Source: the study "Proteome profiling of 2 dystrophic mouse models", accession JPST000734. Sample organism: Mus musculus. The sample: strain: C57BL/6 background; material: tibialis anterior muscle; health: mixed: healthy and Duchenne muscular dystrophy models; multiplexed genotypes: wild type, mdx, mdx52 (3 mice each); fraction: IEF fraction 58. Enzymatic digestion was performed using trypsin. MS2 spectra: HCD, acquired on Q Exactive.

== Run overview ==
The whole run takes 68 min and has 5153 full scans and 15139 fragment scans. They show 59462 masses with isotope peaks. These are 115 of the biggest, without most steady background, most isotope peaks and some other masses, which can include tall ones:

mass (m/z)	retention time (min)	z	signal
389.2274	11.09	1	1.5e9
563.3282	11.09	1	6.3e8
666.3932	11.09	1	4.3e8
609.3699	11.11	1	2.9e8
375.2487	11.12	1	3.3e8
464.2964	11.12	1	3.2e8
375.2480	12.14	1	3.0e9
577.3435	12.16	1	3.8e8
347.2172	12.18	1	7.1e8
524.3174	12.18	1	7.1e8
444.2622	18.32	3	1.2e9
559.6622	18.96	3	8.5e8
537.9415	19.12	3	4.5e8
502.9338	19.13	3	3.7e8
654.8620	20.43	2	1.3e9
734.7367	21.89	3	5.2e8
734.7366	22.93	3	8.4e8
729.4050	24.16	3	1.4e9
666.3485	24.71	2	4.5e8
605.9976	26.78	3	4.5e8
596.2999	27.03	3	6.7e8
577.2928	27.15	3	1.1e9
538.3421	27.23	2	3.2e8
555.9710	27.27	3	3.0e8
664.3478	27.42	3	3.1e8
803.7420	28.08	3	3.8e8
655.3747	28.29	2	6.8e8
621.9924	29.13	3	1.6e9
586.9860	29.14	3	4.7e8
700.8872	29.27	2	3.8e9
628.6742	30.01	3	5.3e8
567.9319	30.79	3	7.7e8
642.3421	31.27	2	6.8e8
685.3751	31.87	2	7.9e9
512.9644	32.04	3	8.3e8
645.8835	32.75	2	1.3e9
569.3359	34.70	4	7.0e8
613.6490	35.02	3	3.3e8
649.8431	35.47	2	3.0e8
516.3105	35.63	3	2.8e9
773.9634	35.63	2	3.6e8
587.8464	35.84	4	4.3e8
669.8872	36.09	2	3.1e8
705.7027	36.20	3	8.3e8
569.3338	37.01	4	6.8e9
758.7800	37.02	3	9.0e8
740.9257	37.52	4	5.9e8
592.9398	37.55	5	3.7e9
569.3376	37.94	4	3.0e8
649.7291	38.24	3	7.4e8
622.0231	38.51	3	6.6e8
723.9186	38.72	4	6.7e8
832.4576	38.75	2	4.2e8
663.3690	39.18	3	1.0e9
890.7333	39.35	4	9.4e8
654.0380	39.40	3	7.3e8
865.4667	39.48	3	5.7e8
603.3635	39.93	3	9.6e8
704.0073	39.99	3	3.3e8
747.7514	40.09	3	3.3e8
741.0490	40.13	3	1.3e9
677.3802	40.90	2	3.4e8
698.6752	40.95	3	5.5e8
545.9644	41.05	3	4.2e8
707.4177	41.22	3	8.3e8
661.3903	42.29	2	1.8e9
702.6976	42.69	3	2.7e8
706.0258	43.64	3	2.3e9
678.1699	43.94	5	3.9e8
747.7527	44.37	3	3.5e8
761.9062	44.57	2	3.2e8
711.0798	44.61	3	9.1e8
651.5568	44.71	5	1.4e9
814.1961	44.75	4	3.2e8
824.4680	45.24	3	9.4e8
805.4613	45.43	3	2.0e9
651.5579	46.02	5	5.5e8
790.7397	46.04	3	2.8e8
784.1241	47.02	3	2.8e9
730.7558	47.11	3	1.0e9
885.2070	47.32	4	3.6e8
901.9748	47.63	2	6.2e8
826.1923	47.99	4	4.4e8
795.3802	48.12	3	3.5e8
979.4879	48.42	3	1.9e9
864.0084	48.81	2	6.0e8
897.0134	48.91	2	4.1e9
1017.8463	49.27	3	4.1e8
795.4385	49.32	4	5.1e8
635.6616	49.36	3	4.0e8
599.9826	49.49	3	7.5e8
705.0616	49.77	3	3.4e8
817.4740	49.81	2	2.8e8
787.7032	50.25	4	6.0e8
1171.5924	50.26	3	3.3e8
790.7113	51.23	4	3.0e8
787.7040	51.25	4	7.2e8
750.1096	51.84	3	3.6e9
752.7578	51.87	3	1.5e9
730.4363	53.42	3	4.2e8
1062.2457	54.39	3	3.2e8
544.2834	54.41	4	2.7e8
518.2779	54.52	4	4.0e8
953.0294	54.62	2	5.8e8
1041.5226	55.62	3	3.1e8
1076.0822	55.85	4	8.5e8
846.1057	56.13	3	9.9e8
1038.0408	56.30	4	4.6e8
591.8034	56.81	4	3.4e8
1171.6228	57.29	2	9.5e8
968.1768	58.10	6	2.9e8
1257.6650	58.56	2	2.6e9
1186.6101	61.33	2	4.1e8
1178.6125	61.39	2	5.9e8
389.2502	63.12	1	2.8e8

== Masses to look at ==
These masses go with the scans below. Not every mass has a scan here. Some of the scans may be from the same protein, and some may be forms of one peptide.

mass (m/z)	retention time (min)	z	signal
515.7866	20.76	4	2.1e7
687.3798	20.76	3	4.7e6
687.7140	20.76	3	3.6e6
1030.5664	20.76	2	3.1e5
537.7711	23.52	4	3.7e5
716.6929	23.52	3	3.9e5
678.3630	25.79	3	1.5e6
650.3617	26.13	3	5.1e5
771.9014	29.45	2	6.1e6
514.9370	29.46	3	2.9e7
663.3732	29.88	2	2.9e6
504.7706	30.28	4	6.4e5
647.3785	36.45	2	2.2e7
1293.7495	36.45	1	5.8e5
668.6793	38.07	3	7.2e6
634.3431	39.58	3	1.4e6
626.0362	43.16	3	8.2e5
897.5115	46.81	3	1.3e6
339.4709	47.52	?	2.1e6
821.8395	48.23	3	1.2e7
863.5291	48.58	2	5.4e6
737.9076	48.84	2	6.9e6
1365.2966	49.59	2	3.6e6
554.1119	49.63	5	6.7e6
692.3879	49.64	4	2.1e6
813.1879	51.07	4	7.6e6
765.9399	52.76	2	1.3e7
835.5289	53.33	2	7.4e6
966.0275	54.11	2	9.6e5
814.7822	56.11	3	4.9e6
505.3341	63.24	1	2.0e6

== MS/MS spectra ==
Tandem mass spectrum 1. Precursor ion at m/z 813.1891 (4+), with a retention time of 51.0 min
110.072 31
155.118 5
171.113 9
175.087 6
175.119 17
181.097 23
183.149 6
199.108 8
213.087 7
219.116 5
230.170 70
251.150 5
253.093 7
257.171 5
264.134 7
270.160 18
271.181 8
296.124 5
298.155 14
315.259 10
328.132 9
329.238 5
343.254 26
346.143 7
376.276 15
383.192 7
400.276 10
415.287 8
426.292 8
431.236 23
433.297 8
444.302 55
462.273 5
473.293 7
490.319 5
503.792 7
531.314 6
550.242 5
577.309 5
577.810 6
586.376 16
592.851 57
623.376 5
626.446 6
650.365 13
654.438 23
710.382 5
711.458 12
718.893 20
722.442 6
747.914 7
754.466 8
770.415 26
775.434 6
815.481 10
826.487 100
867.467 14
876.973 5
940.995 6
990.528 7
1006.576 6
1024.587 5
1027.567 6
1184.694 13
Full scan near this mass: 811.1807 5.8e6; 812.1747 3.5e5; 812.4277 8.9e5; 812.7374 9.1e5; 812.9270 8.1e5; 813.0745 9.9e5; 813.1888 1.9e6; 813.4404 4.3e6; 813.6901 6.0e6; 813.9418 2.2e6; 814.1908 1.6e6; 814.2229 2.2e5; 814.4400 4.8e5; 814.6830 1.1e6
Assigned peaks:
- y1+ +R, 175.119
- y4+ +AAN, 431.236
- y7+ +PLE, 770.415
- y9+ +GK(+229.16), 1184.694
- y9++, 592.851
- y10++ +D, 650.365
- y11++ +H, 718.893
- y12++ +L, 775.434
- y14++ +EW(+15.99), 940.995
- y15++ +V, 990.528
- b1+ +(+229.16)-L, 343.254
- b2+ +T, 444.302
- b4+ +PI, 654.438
- b5+ +G, 711.458
- b6+ +D, 826.487
- b8+ +PT, 1024.587
- y11-NH3++, 710.382
- y13-H2O++, 867.467
- b2-H2O+, 426.292
- b8-H2O+, 1006.576
- a1+, 315.259
- a4+, 626.446
- int(IG), 171.113
- int(TP-H2O), 181.097
- int(TP), 199.108
- int(DP), 213.087
- int(LH), 251.150
- int(HD), 253.093
- int(PTM(+15.99)-H2O), 328.132
- int(PTM(+15.99)), 346.143
- int(PIGD), 383.192
- int(GK(+229.16)), 415.287
- imm. H, 110.072
- whole tag, 230.170
Candidate peptides:
1) (+229.16)-LTPIGDPTM(+15.99)VVEW(+15.99)LHDGK(+229.16)PLEAANR | 0.70

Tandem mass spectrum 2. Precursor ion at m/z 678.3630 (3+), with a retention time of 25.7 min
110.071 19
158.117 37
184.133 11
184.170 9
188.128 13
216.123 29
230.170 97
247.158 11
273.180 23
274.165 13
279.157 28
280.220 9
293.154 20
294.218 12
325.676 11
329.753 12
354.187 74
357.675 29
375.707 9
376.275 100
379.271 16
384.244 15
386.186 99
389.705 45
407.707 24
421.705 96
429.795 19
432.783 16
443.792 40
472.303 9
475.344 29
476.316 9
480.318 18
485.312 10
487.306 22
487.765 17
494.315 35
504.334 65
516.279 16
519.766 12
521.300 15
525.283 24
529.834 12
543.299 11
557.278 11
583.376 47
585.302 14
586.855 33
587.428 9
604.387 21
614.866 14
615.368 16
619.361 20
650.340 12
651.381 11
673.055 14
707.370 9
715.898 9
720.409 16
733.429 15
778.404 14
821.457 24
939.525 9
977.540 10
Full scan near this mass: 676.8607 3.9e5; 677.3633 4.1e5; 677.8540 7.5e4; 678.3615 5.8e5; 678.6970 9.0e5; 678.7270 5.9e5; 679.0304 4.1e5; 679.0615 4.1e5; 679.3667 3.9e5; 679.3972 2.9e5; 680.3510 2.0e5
Assigned peaks:
- y1+ +K(+229.16), 376.275
- y2+ +Q, 504.334
- y3+ +D, 619.361
- y4+ +T, 720.409
- y5+ +T, 821.457
- y7+ +GV, 977.540
- b3+ +(+229.16)-M(+15.99)AH, 585.302
- b3++, 293.154
- b4++ +E, 357.675
- b5++ +G, 386.186
- b6++ +A, 421.705
- b9++ +LTG, 557.278
- y2-NH3+, 487.306
- b2-CH4SO+, 384.244
- b3-CH4SO+, 521.300
- b5-CH4SO+, 707.370
- b6-CH4SO+, 778.404
- b8-H2O++, 519.766
- imm. H, 110.071
- whole tag, 230.170
Candidate peptides:
1) (+229.16)-M(+15.99)AHEGALTGVTTDQK(+229.16) | 0.99

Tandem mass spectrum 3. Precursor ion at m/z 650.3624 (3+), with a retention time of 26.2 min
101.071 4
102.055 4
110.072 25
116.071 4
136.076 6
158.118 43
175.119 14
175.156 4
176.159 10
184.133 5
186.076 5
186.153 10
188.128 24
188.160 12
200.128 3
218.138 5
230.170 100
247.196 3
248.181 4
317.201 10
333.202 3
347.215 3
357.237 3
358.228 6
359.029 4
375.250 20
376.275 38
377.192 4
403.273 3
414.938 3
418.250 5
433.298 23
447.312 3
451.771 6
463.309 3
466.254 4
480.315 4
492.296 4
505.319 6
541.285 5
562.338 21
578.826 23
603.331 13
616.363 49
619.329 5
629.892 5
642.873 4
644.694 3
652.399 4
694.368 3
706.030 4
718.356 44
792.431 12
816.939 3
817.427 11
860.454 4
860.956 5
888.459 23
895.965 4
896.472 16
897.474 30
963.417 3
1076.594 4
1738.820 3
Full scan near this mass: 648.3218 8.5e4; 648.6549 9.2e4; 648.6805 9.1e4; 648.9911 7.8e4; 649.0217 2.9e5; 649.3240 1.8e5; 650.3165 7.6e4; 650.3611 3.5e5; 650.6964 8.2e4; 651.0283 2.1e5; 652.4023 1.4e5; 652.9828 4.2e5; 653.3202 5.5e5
Assigned peaks:
- y1+ +K(+229.16), 376.275
- y2+ +G, 433.298
- y3+ +E, 562.338
- y5+ +TE, 792.431
- y9++, 616.363
- y13++, 816.939
- b1+ +(+229.16)-S, 317.201
- b2+ +T, 418.250
- b4+ +GQ, 603.331
- b5+ +D, 718.356
- b6+ +V, 817.427
- b7+ +A, 888.459
- b11++, 694.368
- y6-NH3++, 466.254
- imm. Q, 101.071
- imm. E, 102.055
- whole tag, 230.170
Candidate peptides:
1) (+229.16)-STGQDVALRTEEGK(+229.16) | 0.99

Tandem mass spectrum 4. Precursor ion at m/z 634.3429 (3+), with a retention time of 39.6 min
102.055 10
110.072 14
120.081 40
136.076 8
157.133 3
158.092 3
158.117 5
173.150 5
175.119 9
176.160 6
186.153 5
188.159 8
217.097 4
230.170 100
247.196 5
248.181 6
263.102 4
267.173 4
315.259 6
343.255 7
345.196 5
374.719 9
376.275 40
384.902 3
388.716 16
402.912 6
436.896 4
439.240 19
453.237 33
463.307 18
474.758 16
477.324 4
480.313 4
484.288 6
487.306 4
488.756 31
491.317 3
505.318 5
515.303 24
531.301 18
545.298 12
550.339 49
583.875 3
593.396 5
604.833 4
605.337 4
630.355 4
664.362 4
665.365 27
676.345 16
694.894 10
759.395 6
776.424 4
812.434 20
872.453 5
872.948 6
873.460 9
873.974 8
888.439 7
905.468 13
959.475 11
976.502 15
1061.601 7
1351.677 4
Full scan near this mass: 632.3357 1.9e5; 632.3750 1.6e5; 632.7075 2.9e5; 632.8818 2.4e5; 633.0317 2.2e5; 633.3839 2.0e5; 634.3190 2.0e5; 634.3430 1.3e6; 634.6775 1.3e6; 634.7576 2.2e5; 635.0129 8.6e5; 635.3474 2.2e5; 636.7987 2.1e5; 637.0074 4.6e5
Assigned peaks:
- y1+ +K(+229.16), 376.275
- y2+ +S, 463.307
- y3+ +S, 550.339
- y4+ +D, 665.365
- y5+ +F, 812.434
- b2++ +(+229.16)-FR, 267.173
- b4+ +NE, 776.424
- b4++, 388.716
- b5+ +E, 905.468
- b5++, 453.237
- b6+ +A, 976.502
- b6++, 488.756
- b7++ +I, 545.298
- b9+ +FD, 1351.677
- b9++, 676.345
- b3-NH3+, 630.355
- b4-NH3+, 759.395
- b5-NH3+, 888.439
- b6-NH3+, 959.475
- int(FD), 263.102
- imm. E, 102.055
- imm. F, 120.081
- whole tag, 230.170
Candidate peptides:
1) (+229.16)-FRNEEAIFDSSK(+229.16) | 0.99

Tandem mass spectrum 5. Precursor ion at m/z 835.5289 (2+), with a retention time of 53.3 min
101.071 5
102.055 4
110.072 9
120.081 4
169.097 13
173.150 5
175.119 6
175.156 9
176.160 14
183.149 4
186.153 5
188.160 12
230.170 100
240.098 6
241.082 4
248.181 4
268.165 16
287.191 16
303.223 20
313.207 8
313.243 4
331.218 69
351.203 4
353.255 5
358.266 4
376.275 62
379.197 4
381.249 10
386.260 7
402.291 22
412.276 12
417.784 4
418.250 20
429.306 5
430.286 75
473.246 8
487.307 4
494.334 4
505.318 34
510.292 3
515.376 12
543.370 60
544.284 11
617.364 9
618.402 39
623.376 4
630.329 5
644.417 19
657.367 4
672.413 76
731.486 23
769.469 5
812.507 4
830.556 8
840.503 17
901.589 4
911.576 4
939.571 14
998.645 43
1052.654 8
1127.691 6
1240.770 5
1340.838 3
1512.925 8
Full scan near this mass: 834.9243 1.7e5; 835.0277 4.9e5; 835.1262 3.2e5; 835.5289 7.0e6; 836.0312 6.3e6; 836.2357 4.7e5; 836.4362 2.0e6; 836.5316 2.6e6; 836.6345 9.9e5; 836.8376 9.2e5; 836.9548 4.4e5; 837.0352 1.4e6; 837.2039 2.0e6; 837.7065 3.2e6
Assigned peaks:
- y1+ +K(+229.16), 376.275
- y2+ +E, 505.318
- y3+ +I, 618.402
- y4+ +I, 731.486
- y5+ +V, 830.556
- y6+ +A, 901.589
- y7+ +P, 998.645
- y8+ +E, 1127.691
- y9+ +L, 1240.770
- b1+ +(+229.16)-T, 331.218
- b2+ +V, 430.286
- b3+ +L, 543.370
- b4+ +E, 672.413
- b5+ +P, 769.469
- b6+ +A, 840.503
- b7+ +V, 939.571
- b8+ +I, 1052.654
- y1-H2O+, 358.266
- y2-H2O+, 487.307
- b2-H2O+, 412.276
- a1+, 303.223
- a2+, 402.291
- a3+, 515.376
- a4+, 644.417
- a6+, 812.507
- a7+, 911.576
- int(PA), 169.097
- int(PAV), 268.165
- int(PAVI), 381.249
- int(PAVII), 494.334
- int(PAVIIE), 623.376
- imm. E, 102.055
- whole tag, 230.170
Candidate peptides:
1) (+229.16)-TVLEPAVIIEK(+229.16) | 0.99

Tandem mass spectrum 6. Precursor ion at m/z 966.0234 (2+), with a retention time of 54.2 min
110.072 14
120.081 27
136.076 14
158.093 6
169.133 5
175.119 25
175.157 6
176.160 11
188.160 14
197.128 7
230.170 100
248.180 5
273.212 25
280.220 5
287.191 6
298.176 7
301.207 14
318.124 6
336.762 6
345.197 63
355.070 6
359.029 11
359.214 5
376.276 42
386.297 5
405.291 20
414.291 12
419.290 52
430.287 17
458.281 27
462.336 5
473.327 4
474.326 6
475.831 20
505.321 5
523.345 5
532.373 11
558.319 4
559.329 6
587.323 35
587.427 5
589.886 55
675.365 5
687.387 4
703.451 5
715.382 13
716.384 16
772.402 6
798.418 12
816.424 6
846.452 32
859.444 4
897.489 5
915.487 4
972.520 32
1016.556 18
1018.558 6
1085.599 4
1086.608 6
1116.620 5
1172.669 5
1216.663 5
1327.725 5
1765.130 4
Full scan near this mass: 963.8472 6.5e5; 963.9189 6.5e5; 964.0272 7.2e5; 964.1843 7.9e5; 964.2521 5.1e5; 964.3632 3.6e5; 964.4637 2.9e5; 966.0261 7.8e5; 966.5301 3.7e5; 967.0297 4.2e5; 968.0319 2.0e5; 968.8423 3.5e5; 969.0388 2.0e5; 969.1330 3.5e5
Assigned peaks:
- y1+ +R, 175.119
- y7+, 846.452
- y9+ +GL, 1016.556
- y10++ +V, 558.319
- y11+ +T, 1216.663
- b1+ +(+229.16)-D, 345.197
- b2+ +I, 458.281
- b3+ +E, 587.323
- b4+ +Q, 715.382
- b5+ +T, 816.424
- b7+ +VG, 972.520
- b8+ +L, 1085.599
- y1-NH3+, 158.093
- y2-NH3+, 318.124
- b5-H2O+, 798.418
- b6-H2O+, 897.489
- a2+, 430.287
- a3+, 559.329
- a4+, 687.387
- int(PVT), 298.176
- whole tag, 230.170
Candidate peptides:
1) (+229.16)-DIEQTVGLPVTLTC(+57.02)R | 0.99

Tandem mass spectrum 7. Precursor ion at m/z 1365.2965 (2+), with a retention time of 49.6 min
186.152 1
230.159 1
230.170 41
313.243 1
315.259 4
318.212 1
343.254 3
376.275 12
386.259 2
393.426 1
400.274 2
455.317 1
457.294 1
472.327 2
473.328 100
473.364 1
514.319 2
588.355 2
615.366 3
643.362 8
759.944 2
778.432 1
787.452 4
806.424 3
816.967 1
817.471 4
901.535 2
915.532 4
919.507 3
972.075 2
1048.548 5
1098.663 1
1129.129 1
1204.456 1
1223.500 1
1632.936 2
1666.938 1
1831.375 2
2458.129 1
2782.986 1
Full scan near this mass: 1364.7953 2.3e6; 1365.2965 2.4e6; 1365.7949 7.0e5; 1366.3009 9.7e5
Assigned peaks:
- y1+ +K(+229.16), 376.275
- y2+ +P, 473.328
- y3+ +D, 588.355
- y5+ +AQ, 787.452
- b1+ +(+229.16)-I, 343.254
- b2+ +G, 400.274
- b3+ +G, 457.294
- b4+ +G, 514.319
- b5+ +E, 643.362
- b6+ +Y, 806.424
- b7+ +I, 919.507
- b8+ +E, 1048.548
- b10++ +LK(+229.16), 759.944
- b11+ +N, 1632.936
- b11++, 816.967
- y2-H2O+, 455.317
- a1+, 315.259
- a5+, 615.366
- a6+, 778.432
- whole tag, 230.170
- b11++ isotope, 817.471
Candidate peptides:
1) (+229.16)-IGGGEYIELK(+229.16)NPVIAQDPK(+229.16) at M+1 | 0.99

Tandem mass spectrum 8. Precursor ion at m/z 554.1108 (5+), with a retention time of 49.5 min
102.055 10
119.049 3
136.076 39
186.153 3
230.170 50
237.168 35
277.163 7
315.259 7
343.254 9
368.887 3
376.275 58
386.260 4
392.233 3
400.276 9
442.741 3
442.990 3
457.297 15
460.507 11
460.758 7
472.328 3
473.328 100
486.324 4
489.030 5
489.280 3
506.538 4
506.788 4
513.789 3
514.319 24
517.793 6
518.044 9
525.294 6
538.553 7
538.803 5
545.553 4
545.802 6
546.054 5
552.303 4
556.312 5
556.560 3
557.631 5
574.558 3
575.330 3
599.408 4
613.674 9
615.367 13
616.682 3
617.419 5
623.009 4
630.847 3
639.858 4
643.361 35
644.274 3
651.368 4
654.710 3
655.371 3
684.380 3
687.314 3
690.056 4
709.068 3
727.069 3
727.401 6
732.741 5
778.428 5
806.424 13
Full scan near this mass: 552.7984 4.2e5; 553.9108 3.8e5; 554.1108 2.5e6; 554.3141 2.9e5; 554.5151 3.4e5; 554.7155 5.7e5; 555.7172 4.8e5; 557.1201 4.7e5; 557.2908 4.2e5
Assigned peaks:
- y1+ +K(+229.16), 376.275
- y2+ +P, 473.328
- y2++, 237.168
- y12+++, 616.682
- b1+ +(+229.16)-I, 343.254
- b2+ +G, 400.276
- b3+ +G, 457.297
- b4+ +G, 514.319
- b5+ +E, 643.361
- b6+ +Y, 806.424
- a1+, 315.259
- a4+, 486.324
- a5+, 615.367
- a6+, 778.428
- imm. E, 102.055
- imm. Y, 136.076
- whole tag, 230.170
Candidate peptides:
1) (+229.16)-IGGGEYIELK(+229.16)NPVIAQDPK(+229.16) plus a potassium ion in place of a proton (+37.956 Da), site not determined | 0.90

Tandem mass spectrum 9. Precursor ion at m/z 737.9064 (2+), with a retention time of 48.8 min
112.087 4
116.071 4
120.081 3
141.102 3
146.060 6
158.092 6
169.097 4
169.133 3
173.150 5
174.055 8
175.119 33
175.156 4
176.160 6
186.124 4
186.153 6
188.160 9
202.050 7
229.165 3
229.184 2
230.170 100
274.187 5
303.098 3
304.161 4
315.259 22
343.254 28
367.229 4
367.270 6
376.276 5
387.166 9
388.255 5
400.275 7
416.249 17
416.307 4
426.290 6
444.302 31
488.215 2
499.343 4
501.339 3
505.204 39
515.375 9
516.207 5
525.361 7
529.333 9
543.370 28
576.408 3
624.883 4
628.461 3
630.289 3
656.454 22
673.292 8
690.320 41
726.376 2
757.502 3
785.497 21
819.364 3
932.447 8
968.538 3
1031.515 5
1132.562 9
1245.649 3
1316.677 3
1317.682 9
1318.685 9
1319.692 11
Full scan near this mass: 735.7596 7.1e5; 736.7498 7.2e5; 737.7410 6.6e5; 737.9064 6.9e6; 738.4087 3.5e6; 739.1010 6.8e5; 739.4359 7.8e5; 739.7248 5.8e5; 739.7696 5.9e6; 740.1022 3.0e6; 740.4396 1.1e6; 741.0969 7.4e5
Assigned peaks:
- y1+ +R, 175.119
- y2+ +E, 304.161
- y5+ +PAW(+31.99), 690.320
- y6+ +E, 819.364
- y7+ +I, 932.447
- y8+ +V, 1031.515
- y9+ +T, 1132.562
- b1+ +(+229.16)-L, 343.254
- b2+ +T, 444.302
- b3+ +V, 543.370
- b4+ +I, 656.454
- b5+ +E, 785.497
- y1-NH3+, 158.092
- y3-NH3+, 505.204
- y5-NH3+, 673.292
- b2-H2O+, 426.290
- b3-H2O+, 525.361
- a1+, 315.259
- a2+, 416.307
- a3+, 515.375
- a4+, 628.461
- a5+, 757.502
- int(PA-CO), 141.102
- int(PA), 169.097
- int(PAW(+31.99)), 387.166
- int(EPAW(+31.99)), 516.207
- imm. R-NH3, 112.087
- whole tag, 230.170
Candidate peptides:
1) (+229.16)-LTVIEPAW(+31.99)ER | 0.90

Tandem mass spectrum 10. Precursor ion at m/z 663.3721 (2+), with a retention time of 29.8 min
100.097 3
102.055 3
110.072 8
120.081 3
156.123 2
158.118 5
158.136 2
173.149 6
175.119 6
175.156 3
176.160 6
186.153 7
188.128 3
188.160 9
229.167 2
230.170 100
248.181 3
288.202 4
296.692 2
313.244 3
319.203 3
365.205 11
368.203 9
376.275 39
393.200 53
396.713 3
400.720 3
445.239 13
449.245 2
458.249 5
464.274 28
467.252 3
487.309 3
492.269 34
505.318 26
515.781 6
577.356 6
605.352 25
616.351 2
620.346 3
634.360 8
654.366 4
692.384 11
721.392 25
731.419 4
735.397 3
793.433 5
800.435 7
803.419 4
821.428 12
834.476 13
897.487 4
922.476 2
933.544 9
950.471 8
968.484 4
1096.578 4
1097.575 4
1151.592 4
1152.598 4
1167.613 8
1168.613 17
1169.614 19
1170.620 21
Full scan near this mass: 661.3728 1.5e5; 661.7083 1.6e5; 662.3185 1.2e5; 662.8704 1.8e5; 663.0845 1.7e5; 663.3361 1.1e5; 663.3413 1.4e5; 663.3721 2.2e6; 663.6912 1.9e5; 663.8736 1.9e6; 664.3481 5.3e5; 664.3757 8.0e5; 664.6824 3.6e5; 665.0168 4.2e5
Assigned peaks:
- y1+ +K(+229.16), 376.275
- y2+ +E, 505.318
- y3+ +E, 634.360
- y4+ +S, 721.392
- y5+ +I, 834.476
- y6+ +V, 933.544
- b1+ +(+229.16)-M(+31.99), 393.200
- b2+ +V, 492.269
- b3+ +I, 605.352
- b4+ +S, 692.384
- b5+ +E, 821.428
- b6+ +E, 950.471
- y2-H2O+, 487.309
- y3-H2O+, 616.351
- b5-H2O+, 803.419
- a1+, 365.205
- a2+, 464.274
- a3+, 577.356
- a5+, 793.433
- a6+, 922.476
- precursor-H2O++, 654.366
- imm. E, 102.055
- whole tag, 230.170
Candidate peptides:
1) (+229.16)-M(+31.99)VISEEK(+229.16) | 0.90

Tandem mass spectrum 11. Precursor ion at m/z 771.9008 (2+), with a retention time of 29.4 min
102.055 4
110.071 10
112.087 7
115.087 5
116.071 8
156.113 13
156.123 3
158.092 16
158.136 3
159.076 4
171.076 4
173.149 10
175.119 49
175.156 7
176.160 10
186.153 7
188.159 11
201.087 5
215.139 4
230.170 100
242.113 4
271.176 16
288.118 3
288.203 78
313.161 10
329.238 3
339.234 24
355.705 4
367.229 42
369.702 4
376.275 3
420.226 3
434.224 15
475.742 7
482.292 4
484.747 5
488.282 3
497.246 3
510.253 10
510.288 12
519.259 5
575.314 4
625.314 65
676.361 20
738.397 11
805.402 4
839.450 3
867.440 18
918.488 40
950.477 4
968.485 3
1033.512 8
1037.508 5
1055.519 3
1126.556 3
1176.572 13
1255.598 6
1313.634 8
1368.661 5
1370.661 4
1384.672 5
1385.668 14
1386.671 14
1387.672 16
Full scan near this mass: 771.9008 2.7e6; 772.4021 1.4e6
Assigned peaks:
- y1+ +R, 175.119
- y2+ +L, 288.203
- y4+ +AE, 488.282
- y5+ +S, 575.314
- y6+ +T, 676.361
- y7+ +E, 805.402
- y8+ +L, 918.488
- y9+ +D, 1033.512
- y10+ +E(+14.02), 1176.572
- b1+ +(+229.16)-H, 367.229
- b2+ +E(+14.02), 510.288
- b3+ +D, 625.314
- b4+ +L, 738.397
- b5+ +E, 867.440
- b5++, 434.224
- b6+ +T, 968.485
- b6++, 484.747
- b7+ +S, 1055.519
- b8+ +A, 1126.556
- b9+ +E, 1255.598
- y1-NH3+, 158.092
- y2-NH3+, 271.176
- b6-H2O+, 950.477
- b6-H2O++, 475.742
- b7-H2O+, 1037.508
- b7-H2O++, 519.259
- a1+, 339.234
- a2+, 482.292
- a5+, 839.450
- int(SA), 159.076
- int(AE), 201.087
- int(SAE), 288.118
- imm. E, 102.055
- imm. H, 110.071
- imm. R-NH3, 112.087
- whole tag, 230.170
Candidate peptides:
1) (+229.16)-HE(+14.02)DLETSAELR | 0.90

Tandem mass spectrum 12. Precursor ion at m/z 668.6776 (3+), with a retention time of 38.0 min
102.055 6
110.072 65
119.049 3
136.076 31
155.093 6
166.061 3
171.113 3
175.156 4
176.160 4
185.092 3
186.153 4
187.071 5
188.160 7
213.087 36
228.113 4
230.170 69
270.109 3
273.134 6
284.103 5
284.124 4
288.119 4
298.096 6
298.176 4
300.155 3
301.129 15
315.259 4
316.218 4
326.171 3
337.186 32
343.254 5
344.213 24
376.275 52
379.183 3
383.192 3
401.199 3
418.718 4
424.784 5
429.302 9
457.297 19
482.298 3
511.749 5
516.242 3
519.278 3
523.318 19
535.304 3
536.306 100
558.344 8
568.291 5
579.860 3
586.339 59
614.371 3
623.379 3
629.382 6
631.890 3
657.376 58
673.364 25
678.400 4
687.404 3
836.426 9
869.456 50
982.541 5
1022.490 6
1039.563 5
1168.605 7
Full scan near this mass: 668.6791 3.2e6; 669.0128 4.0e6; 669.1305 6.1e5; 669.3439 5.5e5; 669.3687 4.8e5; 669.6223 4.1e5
Assigned peaks:
- y1+ +K(+229.16), 376.275
- y2+ +C(+57.02), 536.306
- y3+ +H, 673.364
- y3++, 337.186
- y4+ +Y, 836.426
- y4++, 418.718
- y6+ +GE, 1022.490
- y6++, 511.749
- y7++ +I, 568.291
- b1+ +(+229.16)-N, 344.213
- b2+ +L, 457.297
- b3+ +E, 586.339
- b4+ +A, 657.376
- b6+ +PD, 869.456
- b7+ +I, 982.541
- b8+ +G, 1039.563
- b9+ +E, 1168.605
- y2-NH3+, 519.278
- a1+, 316.218
- a2+, 429.302
- a3+, 558.344
- a4+, 629.382
- int(IG), 171.113
- int(PD-CO), 185.092
- int(GE), 187.071
- int(PD), 213.087
- int(YH-CO), 273.134
- int(APD), 284.124
- int(HC(+57.02)), 298.096
- int(IGE), 300.155
- int(YH), 301.129
- int(PDI), 326.171
- int(PDIG), 383.192
- imm. E, 102.055
- imm. H, 110.072
- imm. Y, 136.076
- whole tag, 230.170
Candidate peptides:
1) (+229.16)-NLEAPDIGEYHC(+57.02)K(+229.16) | 0.99

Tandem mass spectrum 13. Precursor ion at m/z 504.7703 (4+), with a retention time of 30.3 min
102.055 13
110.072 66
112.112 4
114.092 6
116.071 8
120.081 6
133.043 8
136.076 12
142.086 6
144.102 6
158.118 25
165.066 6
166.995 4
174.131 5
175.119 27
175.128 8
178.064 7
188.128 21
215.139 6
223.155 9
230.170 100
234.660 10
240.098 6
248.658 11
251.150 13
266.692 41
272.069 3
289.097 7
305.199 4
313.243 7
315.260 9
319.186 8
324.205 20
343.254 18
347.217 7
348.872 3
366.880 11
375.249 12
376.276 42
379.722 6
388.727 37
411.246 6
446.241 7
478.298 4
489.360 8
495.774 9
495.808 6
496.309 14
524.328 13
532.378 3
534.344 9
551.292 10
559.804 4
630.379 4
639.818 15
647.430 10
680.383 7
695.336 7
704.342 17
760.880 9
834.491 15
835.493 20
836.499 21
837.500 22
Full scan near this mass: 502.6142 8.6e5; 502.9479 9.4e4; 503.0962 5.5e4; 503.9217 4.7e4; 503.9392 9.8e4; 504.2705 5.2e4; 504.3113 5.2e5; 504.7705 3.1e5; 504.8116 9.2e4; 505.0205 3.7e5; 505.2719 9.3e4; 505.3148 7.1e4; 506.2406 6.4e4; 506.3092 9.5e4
Assigned peaks:
- y1+ +K(+229.16), 376.276
- y2+ +R, 532.378
- y2++, 266.692
- y3++ +D, 324.205
- y4++ +E, 388.727
- y5++ +D, 446.241
- y6++ +V, 495.774
- y7++ +Q, 559.804
- y8++ +C(+57.02), 639.818
- y9++ +E, 704.342
- y10++ +L, 760.880
- b1+ +(+229.16)-I, 343.254
- b2+ +H(+15.99), 496.309
- b2++, 248.658
- b3++ +L, 305.199
- y3-NH3+, 630.379
- y4-H2O++, 379.722
- y7-NH3++, 551.292
- y9-H2O++, 695.336
- b2-H2O+, 478.298
- a1+, 315.260
- int(C(+57.02)Q), 289.097
- imm. E, 102.055
- imm. H, 110.072
- imm. C(cam), 133.043
- whole tag, 230.170
Candidate peptides:
1) (+229.16)-IH(+15.99)LEC(+57.02)QVDEDRK(+229.16) | 0.90

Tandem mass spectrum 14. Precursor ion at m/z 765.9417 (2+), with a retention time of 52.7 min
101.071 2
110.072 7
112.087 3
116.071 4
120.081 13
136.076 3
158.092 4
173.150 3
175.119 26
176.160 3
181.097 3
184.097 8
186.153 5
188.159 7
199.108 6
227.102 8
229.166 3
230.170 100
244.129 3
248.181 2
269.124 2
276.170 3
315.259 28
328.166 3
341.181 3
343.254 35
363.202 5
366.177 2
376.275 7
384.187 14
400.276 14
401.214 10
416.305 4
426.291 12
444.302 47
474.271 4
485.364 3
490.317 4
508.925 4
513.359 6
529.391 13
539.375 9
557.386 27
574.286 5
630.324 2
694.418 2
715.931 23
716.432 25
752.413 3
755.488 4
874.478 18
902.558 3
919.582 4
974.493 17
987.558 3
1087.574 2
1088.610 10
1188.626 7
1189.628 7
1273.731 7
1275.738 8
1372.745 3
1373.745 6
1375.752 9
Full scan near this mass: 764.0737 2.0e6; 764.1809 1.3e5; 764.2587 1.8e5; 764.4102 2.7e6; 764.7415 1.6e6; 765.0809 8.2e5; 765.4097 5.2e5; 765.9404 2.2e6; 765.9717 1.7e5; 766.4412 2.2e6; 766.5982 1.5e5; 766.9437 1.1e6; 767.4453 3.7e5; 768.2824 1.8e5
Assigned peaks:
- y1+ +R, 175.119
- y3+ +PE, 401.214
- y7+, 974.493
- y8+ +I, 1087.574
- y9+ +T, 1188.626
- b1+ +(+229.16)-I, 343.254
- b2+ +T, 444.302
- b3+ +I, 557.386
- b5+ +PT, 755.488
- b6+ +F, 902.558
- y1-NH3+, 158.092
- y3-NH3+, 384.187
- b2-H2O+, 426.291
- b3-H2O+, 539.375
- a1+, 315.259
- a2+, 416.305
- a3+, 529.391
- int(PT-H2O), 181.097
- int(PT), 199.108
- int(PE), 227.102
- int(PTFK(+100.02)), 574.286
- imm. R-NH3, 112.087
- imm. F, 120.081
- whole tag, 230.170
- y9+ isotope, 1189.628
Candidate peptides:
1) (+229.16)-ITIPTFK(+100.02)PER | 0.90

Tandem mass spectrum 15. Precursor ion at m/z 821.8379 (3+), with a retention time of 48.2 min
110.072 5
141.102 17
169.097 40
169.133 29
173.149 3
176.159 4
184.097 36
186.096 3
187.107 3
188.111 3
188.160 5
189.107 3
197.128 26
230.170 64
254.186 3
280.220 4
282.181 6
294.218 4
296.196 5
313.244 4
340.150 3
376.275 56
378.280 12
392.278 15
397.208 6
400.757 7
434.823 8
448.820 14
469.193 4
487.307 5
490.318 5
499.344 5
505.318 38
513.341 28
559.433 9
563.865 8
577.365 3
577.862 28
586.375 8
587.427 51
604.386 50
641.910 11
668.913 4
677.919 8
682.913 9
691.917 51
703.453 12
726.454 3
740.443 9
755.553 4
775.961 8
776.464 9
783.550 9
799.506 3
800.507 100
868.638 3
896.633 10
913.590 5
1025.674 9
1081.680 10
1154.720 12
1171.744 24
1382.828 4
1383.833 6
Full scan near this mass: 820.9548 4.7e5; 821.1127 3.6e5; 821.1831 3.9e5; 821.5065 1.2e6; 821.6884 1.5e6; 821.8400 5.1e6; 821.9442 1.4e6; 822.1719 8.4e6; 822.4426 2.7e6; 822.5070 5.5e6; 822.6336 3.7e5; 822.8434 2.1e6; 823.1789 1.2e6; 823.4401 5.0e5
Assigned peaks:
- y1+ +K(+229.16), 376.275
- y2+ +E, 505.318
- y3+ +V, 604.386
- y4+ +V, 703.453
- y5+ +P, 800.507
- y5++, 400.757
- y6+ +I, 913.590
- y8+ +PA, 1081.680
- b1+ +(+229.16)-K(+229.16), 587.427
- b1++, 294.218
- b3+ +PV, 783.550
- b3++, 392.278
- b4+ +I, 896.633
- b4++, 448.820
- b5+ +E, 1025.674
- b5++, 513.341
- b6+ +E, 1154.720
- b6++, 577.862
- b7+ +K(+100.02), 1382.828
- b7++, 691.917
- b8++ +P, 740.443
- b9++ +A, 775.961
- y2-H2O+, 487.307
- y3-H2O+, 586.375
- b7-H2O++, 682.913
- a1+, 559.433
- a3+, 755.553
- a4+, 868.638
- int(PA-CO), 141.102
- int(PA), 169.097
- int(PV-CO), 169.133
- int(PV), 197.128
- int(PAI), 282.181
- int(PVV), 296.196
- int(K(+100.02)PA), 397.208
- whole tag, 230.170
- b9++ isotope, 776.464
- b7+ isotope, 1383.833
Candidate peptides:
1) (+229.16)-K(+229.16)PVIEEK(+100.02)PAIPVVEK(+229.16) | 0.90

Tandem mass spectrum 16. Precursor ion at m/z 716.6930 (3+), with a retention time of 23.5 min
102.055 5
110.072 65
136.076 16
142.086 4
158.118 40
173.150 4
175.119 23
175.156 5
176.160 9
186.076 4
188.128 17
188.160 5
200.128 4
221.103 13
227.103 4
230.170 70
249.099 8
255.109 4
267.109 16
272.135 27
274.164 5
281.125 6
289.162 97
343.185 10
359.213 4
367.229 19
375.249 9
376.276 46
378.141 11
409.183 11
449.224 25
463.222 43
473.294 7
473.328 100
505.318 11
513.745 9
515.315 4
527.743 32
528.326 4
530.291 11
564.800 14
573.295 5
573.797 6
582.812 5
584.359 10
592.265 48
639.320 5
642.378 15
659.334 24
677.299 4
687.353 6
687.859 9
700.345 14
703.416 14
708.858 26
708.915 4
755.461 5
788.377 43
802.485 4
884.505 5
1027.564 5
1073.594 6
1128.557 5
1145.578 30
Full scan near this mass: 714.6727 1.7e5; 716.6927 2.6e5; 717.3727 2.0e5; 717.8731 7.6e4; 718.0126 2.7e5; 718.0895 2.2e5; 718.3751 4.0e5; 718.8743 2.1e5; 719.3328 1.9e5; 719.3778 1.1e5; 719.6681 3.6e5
Assigned peaks:
- y1+ +K(+229.16), 376.276
- y2+ +P, 473.328
- y4+ +TE, 703.416
- y5+ +V, 802.485
- b1+ +(+229.16)-H, 367.229
- b2+ +Y, 530.291
- b3+ +E, 659.334
- b4+ +E, 788.377
- b5++ +H, 463.222
- b6++ +E, 527.743
- b7++ +E, 592.265
- y3-H2O+, 584.359
- int(EP), 227.103
- int(EH-H2O), 249.099
- int(EH), 267.109
- imm. E, 102.055
- imm. H, 110.072
- imm. Y, 136.076
- whole tag, 230.170
Candidate peptides:
1) (+229.16)-HYEEHEEYVTEPK(+229.16) | 0.99

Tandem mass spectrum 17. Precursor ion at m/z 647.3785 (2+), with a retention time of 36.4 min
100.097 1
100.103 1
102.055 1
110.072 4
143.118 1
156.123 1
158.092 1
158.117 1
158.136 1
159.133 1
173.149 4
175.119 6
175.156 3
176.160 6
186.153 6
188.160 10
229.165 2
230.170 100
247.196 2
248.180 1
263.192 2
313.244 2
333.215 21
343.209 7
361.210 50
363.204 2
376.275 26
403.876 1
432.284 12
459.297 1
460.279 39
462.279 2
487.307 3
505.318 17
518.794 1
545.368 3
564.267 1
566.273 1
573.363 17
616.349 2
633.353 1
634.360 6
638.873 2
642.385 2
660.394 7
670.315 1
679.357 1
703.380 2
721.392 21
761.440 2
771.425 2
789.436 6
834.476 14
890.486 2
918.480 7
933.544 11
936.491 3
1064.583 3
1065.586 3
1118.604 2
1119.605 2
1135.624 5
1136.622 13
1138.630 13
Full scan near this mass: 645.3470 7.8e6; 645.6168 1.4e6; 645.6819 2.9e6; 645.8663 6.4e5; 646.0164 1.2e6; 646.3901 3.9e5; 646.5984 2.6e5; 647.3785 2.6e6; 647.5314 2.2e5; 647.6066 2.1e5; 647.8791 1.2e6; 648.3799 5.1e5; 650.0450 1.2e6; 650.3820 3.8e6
Against scan 10, this peptide measures about 31.99 Da lighter. Recurring here: scan 10's y1+, y2+, y3+, y4+, y5+ and y6+. Shifted by that mass: that scan's b1+ to 361.210, b2+ to 460.279, b3+ to 573.363, b4+ to 660.394, b5+ to 789.436.
Assigned peaks:
- y1+ +K(+229.16), 376.275
- y2+ +E, 505.318
- y3+ +E, 634.360
- y4+ +S, 721.392
- y5+ +I, 834.476
- y6+ +V, 933.544
- b1+ +(+229.16)-M, 361.210
- b2+ +V, 460.279
- b3+ +I, 573.363
- b4+ +S, 660.394
- b5+ +E, 789.436
- b6+ +E, 918.480
- y2-H2O+, 487.307
- y3-H2O+, 616.349
- y4-H2O+, 703.380
- b4-H2O+, 642.385
- b5-H2O+, 771.425
- a1+, 333.215
- a2+, 432.284
- a3+, 545.368
- a5+, 761.440
- a6+, 890.486
- imm. E, 102.055
- whole tag, 230.170
Candidate peptides:
1) (+229.16)-MVISEEK(+229.16) | 0.99

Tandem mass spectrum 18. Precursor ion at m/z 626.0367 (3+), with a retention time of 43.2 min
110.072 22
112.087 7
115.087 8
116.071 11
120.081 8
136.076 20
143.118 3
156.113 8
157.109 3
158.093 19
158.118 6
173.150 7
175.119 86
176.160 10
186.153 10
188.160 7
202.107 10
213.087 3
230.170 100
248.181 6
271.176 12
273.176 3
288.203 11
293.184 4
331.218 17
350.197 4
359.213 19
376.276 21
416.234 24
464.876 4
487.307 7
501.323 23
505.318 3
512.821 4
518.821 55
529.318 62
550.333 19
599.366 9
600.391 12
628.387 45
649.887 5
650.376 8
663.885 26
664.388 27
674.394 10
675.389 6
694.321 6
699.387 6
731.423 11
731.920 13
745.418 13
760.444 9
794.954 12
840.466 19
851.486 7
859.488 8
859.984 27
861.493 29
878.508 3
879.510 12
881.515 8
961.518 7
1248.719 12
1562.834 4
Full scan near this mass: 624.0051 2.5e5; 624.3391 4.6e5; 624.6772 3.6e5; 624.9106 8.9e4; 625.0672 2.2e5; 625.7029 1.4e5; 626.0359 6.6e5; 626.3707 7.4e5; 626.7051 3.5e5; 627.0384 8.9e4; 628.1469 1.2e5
Assigned peaks:
- y1+ +R, 175.119
- y2+ +L, 288.203
- y4+ +YV, 550.333
- y6++ +K(+229.16)E, 518.821
- y8+ +PD, 1248.719
- y9++ +V, 674.394
- b1+ +(+229.16)-E, 359.213
- b2+ +G, 416.234
- b3+ +I, 529.318
- b4+ +V, 628.387
- b6+ +PD, 840.466
- b7++ +K(+229.16), 599.366
- b8++ +E, 663.885
- b9++ +Y, 745.418
- b10++ +V, 794.954
- y1-H2O+, 157.109
- y1-NH3+, 158.093
- y2-NH3+, 271.176
- a1+, 331.218
- a3+, 501.323
- a4+, 600.391
- int(PD), 213.087
- int(K(+229.16)E), 487.307
- int(PDK(+229.16)E), 699.387
- int(PDK(+229.16)EYV), 961.518
- imm. R-NH3, 112.087
- imm. Y, 136.076
- whole tag, 230.170
- b8++ isotope, 664.388
Candidate peptides:
1) (+229.16)-EGIVPDK(+229.16)EYVLR | 0.99

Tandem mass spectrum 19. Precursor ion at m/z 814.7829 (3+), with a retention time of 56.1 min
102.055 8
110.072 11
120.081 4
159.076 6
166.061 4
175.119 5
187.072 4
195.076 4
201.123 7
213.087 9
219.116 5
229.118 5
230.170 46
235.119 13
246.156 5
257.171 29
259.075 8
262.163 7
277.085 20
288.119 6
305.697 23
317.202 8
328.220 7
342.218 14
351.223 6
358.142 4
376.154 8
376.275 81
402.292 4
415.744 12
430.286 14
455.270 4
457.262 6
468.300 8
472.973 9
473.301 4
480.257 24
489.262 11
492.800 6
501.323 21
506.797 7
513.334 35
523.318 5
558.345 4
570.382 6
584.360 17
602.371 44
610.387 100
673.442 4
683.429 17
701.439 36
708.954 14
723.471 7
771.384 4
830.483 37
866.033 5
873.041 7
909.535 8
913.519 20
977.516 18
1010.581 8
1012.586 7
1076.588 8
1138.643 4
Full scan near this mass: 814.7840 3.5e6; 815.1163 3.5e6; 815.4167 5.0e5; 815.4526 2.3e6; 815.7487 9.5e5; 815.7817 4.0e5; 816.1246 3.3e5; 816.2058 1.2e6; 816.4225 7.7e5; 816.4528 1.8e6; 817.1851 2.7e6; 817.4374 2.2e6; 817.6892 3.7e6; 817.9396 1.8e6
Assigned peaks:
- y1+ +K(+229.16), 376.275
- y2+ +H, 513.334
- y2++, 257.171
- y3+ +P, 610.387
- y3++, 305.697
- y4+ +L, 723.471
- y6+ +GQ(+0.98), 909.535
- y6++, 455.270
- y7+ +T, 1010.581
- y9+ +GA, 1138.643
- b1+ +(+229.16)-S, 317.202
- b2+ +I, 430.286
- b3+ +A, 501.323
- b4+ +T, 602.371
- b5+ +V, 701.439
- b6+ +E, 830.483
- b7+ +M(+15.99), 977.516
- b8+ +V, 1076.588
- b4-H2O+, 584.360
- b5-H2O+, 683.429
- b7-CH4SO+, 913.519
- b8-CH4SO+, 1012.586
- a2+, 402.292
- a5+, 673.442
- int(TG), 159.076
- int(GQ(+0.98)), 187.072
- int(TV), 201.123
- int(VE), 229.118
- int(PH), 235.119
- int(EM(+15.99)-H2O), 259.075
- int(EM(+15.99)), 277.085
- int(TGQ(+0.98)), 288.119
- int(VEM(+15.99)-H2O), 358.142
- int(VEM(+15.99)), 376.154
- imm. E, 102.055
- imm. H, 110.072
- whole tag, 230.170
Candidate peptides:
1) (+229.16)-SIATVEM(+15.99)VIDGATGQ(+0.98)LPHK(+229.16) | 0.95

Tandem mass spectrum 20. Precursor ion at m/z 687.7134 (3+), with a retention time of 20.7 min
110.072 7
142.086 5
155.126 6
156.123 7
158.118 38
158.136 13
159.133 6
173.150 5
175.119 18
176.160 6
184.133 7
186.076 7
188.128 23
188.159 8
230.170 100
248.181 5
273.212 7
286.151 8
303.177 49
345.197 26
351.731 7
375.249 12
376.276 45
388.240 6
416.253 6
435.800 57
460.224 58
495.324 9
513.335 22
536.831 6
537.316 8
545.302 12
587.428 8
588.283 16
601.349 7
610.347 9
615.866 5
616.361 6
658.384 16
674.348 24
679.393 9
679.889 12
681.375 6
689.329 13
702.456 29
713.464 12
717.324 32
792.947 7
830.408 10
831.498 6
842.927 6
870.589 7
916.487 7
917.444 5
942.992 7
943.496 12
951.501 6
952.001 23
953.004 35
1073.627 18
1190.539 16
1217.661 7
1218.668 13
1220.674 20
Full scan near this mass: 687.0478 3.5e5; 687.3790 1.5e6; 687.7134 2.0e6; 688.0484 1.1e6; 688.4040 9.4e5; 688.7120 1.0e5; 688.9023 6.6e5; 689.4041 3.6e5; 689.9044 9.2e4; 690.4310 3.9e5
Assigned peaks:
- y1+ +K(+229.16), 376.276
- y2+ +H, 513.335
- y3+ +K(+229.16), 870.589
- y3++, 435.800
- y5++ +SD, 536.831
- y7++ +SA, 615.866
- b1+ +(+229.16)-D, 345.197
- b2+ +D, 460.224
- b3+ +Q, 588.283
- b4+ +E, 717.324
- b5+ +I, 830.408
- b6+ +S, 917.444
- b9+ +ASD, 1190.539
- b11++ +K(+229.16)H, 842.927
- y2-H2O+, 495.324
- a4+, 689.329
- precursor-H2O+++, 681.375
- int(DK(+229.16)H), 610.347
- imm. H, 110.072
- whole tag, 230.170
Candidate peptides:
1) (+229.16)-DDQEISASDK(+229.16)HK(+229.16) at M+1 | 0.99

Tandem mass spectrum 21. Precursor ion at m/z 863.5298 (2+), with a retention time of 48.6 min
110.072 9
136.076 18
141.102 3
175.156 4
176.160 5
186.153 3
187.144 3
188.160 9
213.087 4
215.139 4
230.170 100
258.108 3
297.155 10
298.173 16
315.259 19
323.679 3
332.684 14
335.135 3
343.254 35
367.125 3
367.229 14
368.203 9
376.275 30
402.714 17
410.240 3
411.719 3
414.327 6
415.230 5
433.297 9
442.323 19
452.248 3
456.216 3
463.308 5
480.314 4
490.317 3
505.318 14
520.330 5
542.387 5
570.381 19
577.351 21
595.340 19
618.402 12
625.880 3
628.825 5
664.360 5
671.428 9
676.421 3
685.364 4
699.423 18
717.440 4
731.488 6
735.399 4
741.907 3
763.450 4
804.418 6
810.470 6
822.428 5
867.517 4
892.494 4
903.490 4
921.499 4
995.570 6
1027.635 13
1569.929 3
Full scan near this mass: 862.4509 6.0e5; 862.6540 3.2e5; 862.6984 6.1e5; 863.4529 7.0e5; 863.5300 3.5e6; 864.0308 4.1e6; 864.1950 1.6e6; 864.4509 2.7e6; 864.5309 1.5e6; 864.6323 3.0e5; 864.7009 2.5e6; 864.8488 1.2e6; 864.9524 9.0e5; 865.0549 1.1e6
Assigned peaks:
- y1+ +K(+229.16), 376.275
- y2+ +E, 505.318
- y3+ +I, 618.402
- y4+ +I, 731.488
- y7+ +PAQ, 1027.635
- b1+ +(+229.16)-L, 343.254
- b2+ +V, 442.323
- b3+ +Q, 570.381
- b4+ +E, 699.423
- b6+ +PA, 867.517
- b7+ +Q, 995.570
- a1+, 315.259
- a2+, 414.327
- a3+, 542.387
- a4+, 671.428
- int(PAQ), 297.155
- int(PAQI), 410.240
- whole tag, 230.170
Candidate peptides:
1) (+229.16)-LVQEPAQIIEK(+229.16) | 0.99

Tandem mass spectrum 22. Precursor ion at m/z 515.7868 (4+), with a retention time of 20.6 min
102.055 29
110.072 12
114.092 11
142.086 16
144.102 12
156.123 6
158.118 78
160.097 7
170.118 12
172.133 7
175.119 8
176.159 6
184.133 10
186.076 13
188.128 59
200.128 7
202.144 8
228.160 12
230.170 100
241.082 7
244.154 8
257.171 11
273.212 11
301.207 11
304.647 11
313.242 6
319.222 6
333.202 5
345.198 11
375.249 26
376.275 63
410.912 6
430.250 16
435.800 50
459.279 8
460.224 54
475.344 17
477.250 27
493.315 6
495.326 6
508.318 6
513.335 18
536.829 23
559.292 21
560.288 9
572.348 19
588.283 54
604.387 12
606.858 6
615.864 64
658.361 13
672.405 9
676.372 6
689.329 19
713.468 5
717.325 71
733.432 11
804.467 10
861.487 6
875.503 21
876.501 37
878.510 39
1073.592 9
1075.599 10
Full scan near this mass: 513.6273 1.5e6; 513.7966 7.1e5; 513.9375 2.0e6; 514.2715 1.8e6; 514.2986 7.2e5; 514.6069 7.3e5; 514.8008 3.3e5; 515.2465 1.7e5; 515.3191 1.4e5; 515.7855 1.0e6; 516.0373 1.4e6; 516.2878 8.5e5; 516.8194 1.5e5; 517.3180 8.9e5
Assigned peaks:
- y1+ +K(+229.16), 376.275
- y2+ +H, 513.335
- y2++, 257.171
- y3++ +K(+229.16), 435.800
- y4++ +D, 493.315
- y5++ +S, 536.829
- y6++ +A, 572.348
- y7++ +S, 615.864
- y7+++, 410.912
- y8++ +I, 672.405
- b1+ +(+229.16)-D, 345.198
- b2+ +D, 460.224
- b3+ +Q, 588.283
- b4+ +E, 717.325
- y2-H2O+, 495.326
- y7-H2O++, 606.858
- a3+, 560.288
- a4+, 689.329
- imm. E, 102.055
- imm. H, 110.072
- whole tag, 230.170
Candidate peptides:
1) (+229.16)-DDQEISASDK(+229.16)HK(+229.16) | 0.99

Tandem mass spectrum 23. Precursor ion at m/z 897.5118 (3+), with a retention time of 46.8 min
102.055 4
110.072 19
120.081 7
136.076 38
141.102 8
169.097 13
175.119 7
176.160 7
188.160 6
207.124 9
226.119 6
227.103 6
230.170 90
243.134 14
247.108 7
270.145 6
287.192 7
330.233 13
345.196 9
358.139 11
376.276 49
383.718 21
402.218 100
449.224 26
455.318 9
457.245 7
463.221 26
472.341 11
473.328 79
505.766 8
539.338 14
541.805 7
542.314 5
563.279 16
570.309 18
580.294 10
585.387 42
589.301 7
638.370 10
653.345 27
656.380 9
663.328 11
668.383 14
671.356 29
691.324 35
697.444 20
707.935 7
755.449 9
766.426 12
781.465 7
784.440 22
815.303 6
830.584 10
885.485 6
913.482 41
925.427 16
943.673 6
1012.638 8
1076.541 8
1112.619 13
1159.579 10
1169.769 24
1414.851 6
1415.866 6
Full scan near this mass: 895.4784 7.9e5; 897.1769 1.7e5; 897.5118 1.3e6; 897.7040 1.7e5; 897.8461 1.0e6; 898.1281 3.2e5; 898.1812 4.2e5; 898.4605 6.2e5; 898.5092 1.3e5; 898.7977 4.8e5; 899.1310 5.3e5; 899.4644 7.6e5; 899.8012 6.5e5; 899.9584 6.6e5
Assigned peaks:
- y1+ +K(+229.16), 376.276
- y2+ +P, 473.328
- y3+ +K(+229.16), 830.584
- y4+ +L, 943.673
- y4++, 472.341
- y6+ +PE, 1169.769
- y6++, 585.387
- y9++ +SGT, 707.935
- b1+ +(+229.16)-G, 287.192
- b2+ +D, 402.218
- b4+ +PA, 570.309
- b5+ +T, 671.356
- b6+ +L, 784.440
- b7+ +E, 913.482
- b8+ +Y, 1076.541
- y2-H2O+, 455.318
- b5-H2O+, 653.345
- b6-H2O+, 766.426
- b9-H2O+, 1159.579
- a4+, 542.314
- a7+, 885.485
- int(PA-CO), 141.102
- int(PA), 169.097
- int(PE), 227.103
- int(LE), 243.134
- int(PAT), 270.145
- int(PELK(+229.16)), 697.444
- imm. E, 102.055
- imm. Y, 136.076
- whole tag, 230.170
Candidate peptides:
1) (+229.16)-GDPATLEYTVSGTPELK(+229.16)PK(+229.16) | 0.99

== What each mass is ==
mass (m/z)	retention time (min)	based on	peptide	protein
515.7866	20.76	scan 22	(+229.16)-DDQEISASDK(+229.16)HK(+229.16)	Ttn
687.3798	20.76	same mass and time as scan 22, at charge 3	(+229.16)-DDQEISASDK(+229.16)HK(+229.16)	Ttn
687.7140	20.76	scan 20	(+229.16)-DDQEISASDK(+229.16)HK(+229.16) at M+1	Ttn
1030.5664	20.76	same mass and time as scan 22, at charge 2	(+229.16)-DDQEISASDK(+229.16)HK(+229.16)	Ttn
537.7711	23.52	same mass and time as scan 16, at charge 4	(+229.16)-HYEEHEEYVTEPK(+229.16)	Ttn
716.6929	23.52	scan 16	(+229.16)-HYEEHEEYVTEPK(+229.16)	Ttn
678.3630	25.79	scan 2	(+229.16)-M(+15.99)AHEGALTGVTTDQK(+229.16)	Ttn
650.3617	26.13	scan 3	(+229.16)-STGQDVALRTEEGK(+229.16)	Ttn
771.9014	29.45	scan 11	(+229.16)-HE(+14.02)DLETSAELR	Ttn
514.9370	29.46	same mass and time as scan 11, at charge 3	(+229.16)-HE(+14.02)DLETSAELR	Ttn
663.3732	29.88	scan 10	(+229.16)-M(+31.99)VISEEK(+229.16)	Ttn
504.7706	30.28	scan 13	(+229.16)-IH(+15.99)LEC(+57.02)QVDEDRK(+229.16)	Ttn
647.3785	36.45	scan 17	(+229.16)-MVISEEK(+229.16)	Ttn
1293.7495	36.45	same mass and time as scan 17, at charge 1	(+229.16)-MVISEEK(+229.16)	Ttn
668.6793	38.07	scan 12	(+229.16)-NLEAPDIGEYHC(+57.02)K(+229.16)	Ttn
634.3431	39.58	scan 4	(+229.16)-FRNEEAIFDSSK(+229.16)	Ttn
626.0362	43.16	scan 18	(+229.16)-EGIVPDK(+229.16)EYVLR	Ttn
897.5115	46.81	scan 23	(+229.16)-GDPATLEYTVSGTPELK(+229.16)PK(+229.16)	Ttn
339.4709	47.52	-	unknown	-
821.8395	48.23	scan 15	(+229.16)-K(+229.16)PVIEEK(+100.02)PAIPVVEK(+229.16)	Ttn
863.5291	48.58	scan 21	(+229.16)-LVQEPAQIIEK(+229.16)	Ttn
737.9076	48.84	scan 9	(+229.16)-LTVIEPAW(+31.99)ER	Ttn
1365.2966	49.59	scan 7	(+229.16)-IGGGEYIELK(+229.16)NPVIAQDPK(+229.16) at M+1	Ttn
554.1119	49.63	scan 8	(+229.16)-IGGGEYIELK(+229.16)NPVIAQDPK(+229.16) with a potassium ion in place of a proton (+37.956 Da); the site is not settled	Ttn
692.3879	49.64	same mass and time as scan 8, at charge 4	(+229.16)-IGGGEYIELK(+229.16)NPVIAQDPK(+229.16) with a potassium ion in place of a proton (+37.956 Da); the site is not settled	Ttn
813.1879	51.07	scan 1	(+229.16)-LTPIGDPTM(+15.99)VVEW(+15.99)LHDGK(+229.16)PLEAANR (uncertain)	Ttn, if the peptide is right
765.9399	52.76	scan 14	(+229.16)-ITIPTFK(+100.02)PER	Ttn
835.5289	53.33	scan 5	(+229.16)-TVLEPAVIIEK(+229.16)	Ttn
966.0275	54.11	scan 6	(+229.16)-DIEQTVGLPVTLTC(+57.02)R	Ttn
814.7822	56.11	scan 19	(+229.16)-SIATVEM(+15.99)VIDGATGQ(+0.98)LPHK(+229.16)	Ttn
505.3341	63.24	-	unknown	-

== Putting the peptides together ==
- Scans 2, 3, 4, 5, 6, 7, 8, 9, 10, 11, 12, 13, 14, 15, 16, 17, 18, 19, 20, 21, 22 and 23: 19 peptides of Titin (Ttn, A2ASS6). These scans cover residues 233-251, 1828-1842, 2065-2074, 3977-3990, 4549-4560, 4919-4937, 5599-5610, 6024-6034, 6587-6597, 7071-7085, 7407-7419, 9628-9637, 9706-9716, 10126-10132, 10652-10664, 12441-12455, 14462-14473, 16137-16148 and 16348-16366 of its 35213 residues. Scan 1 may belong here too.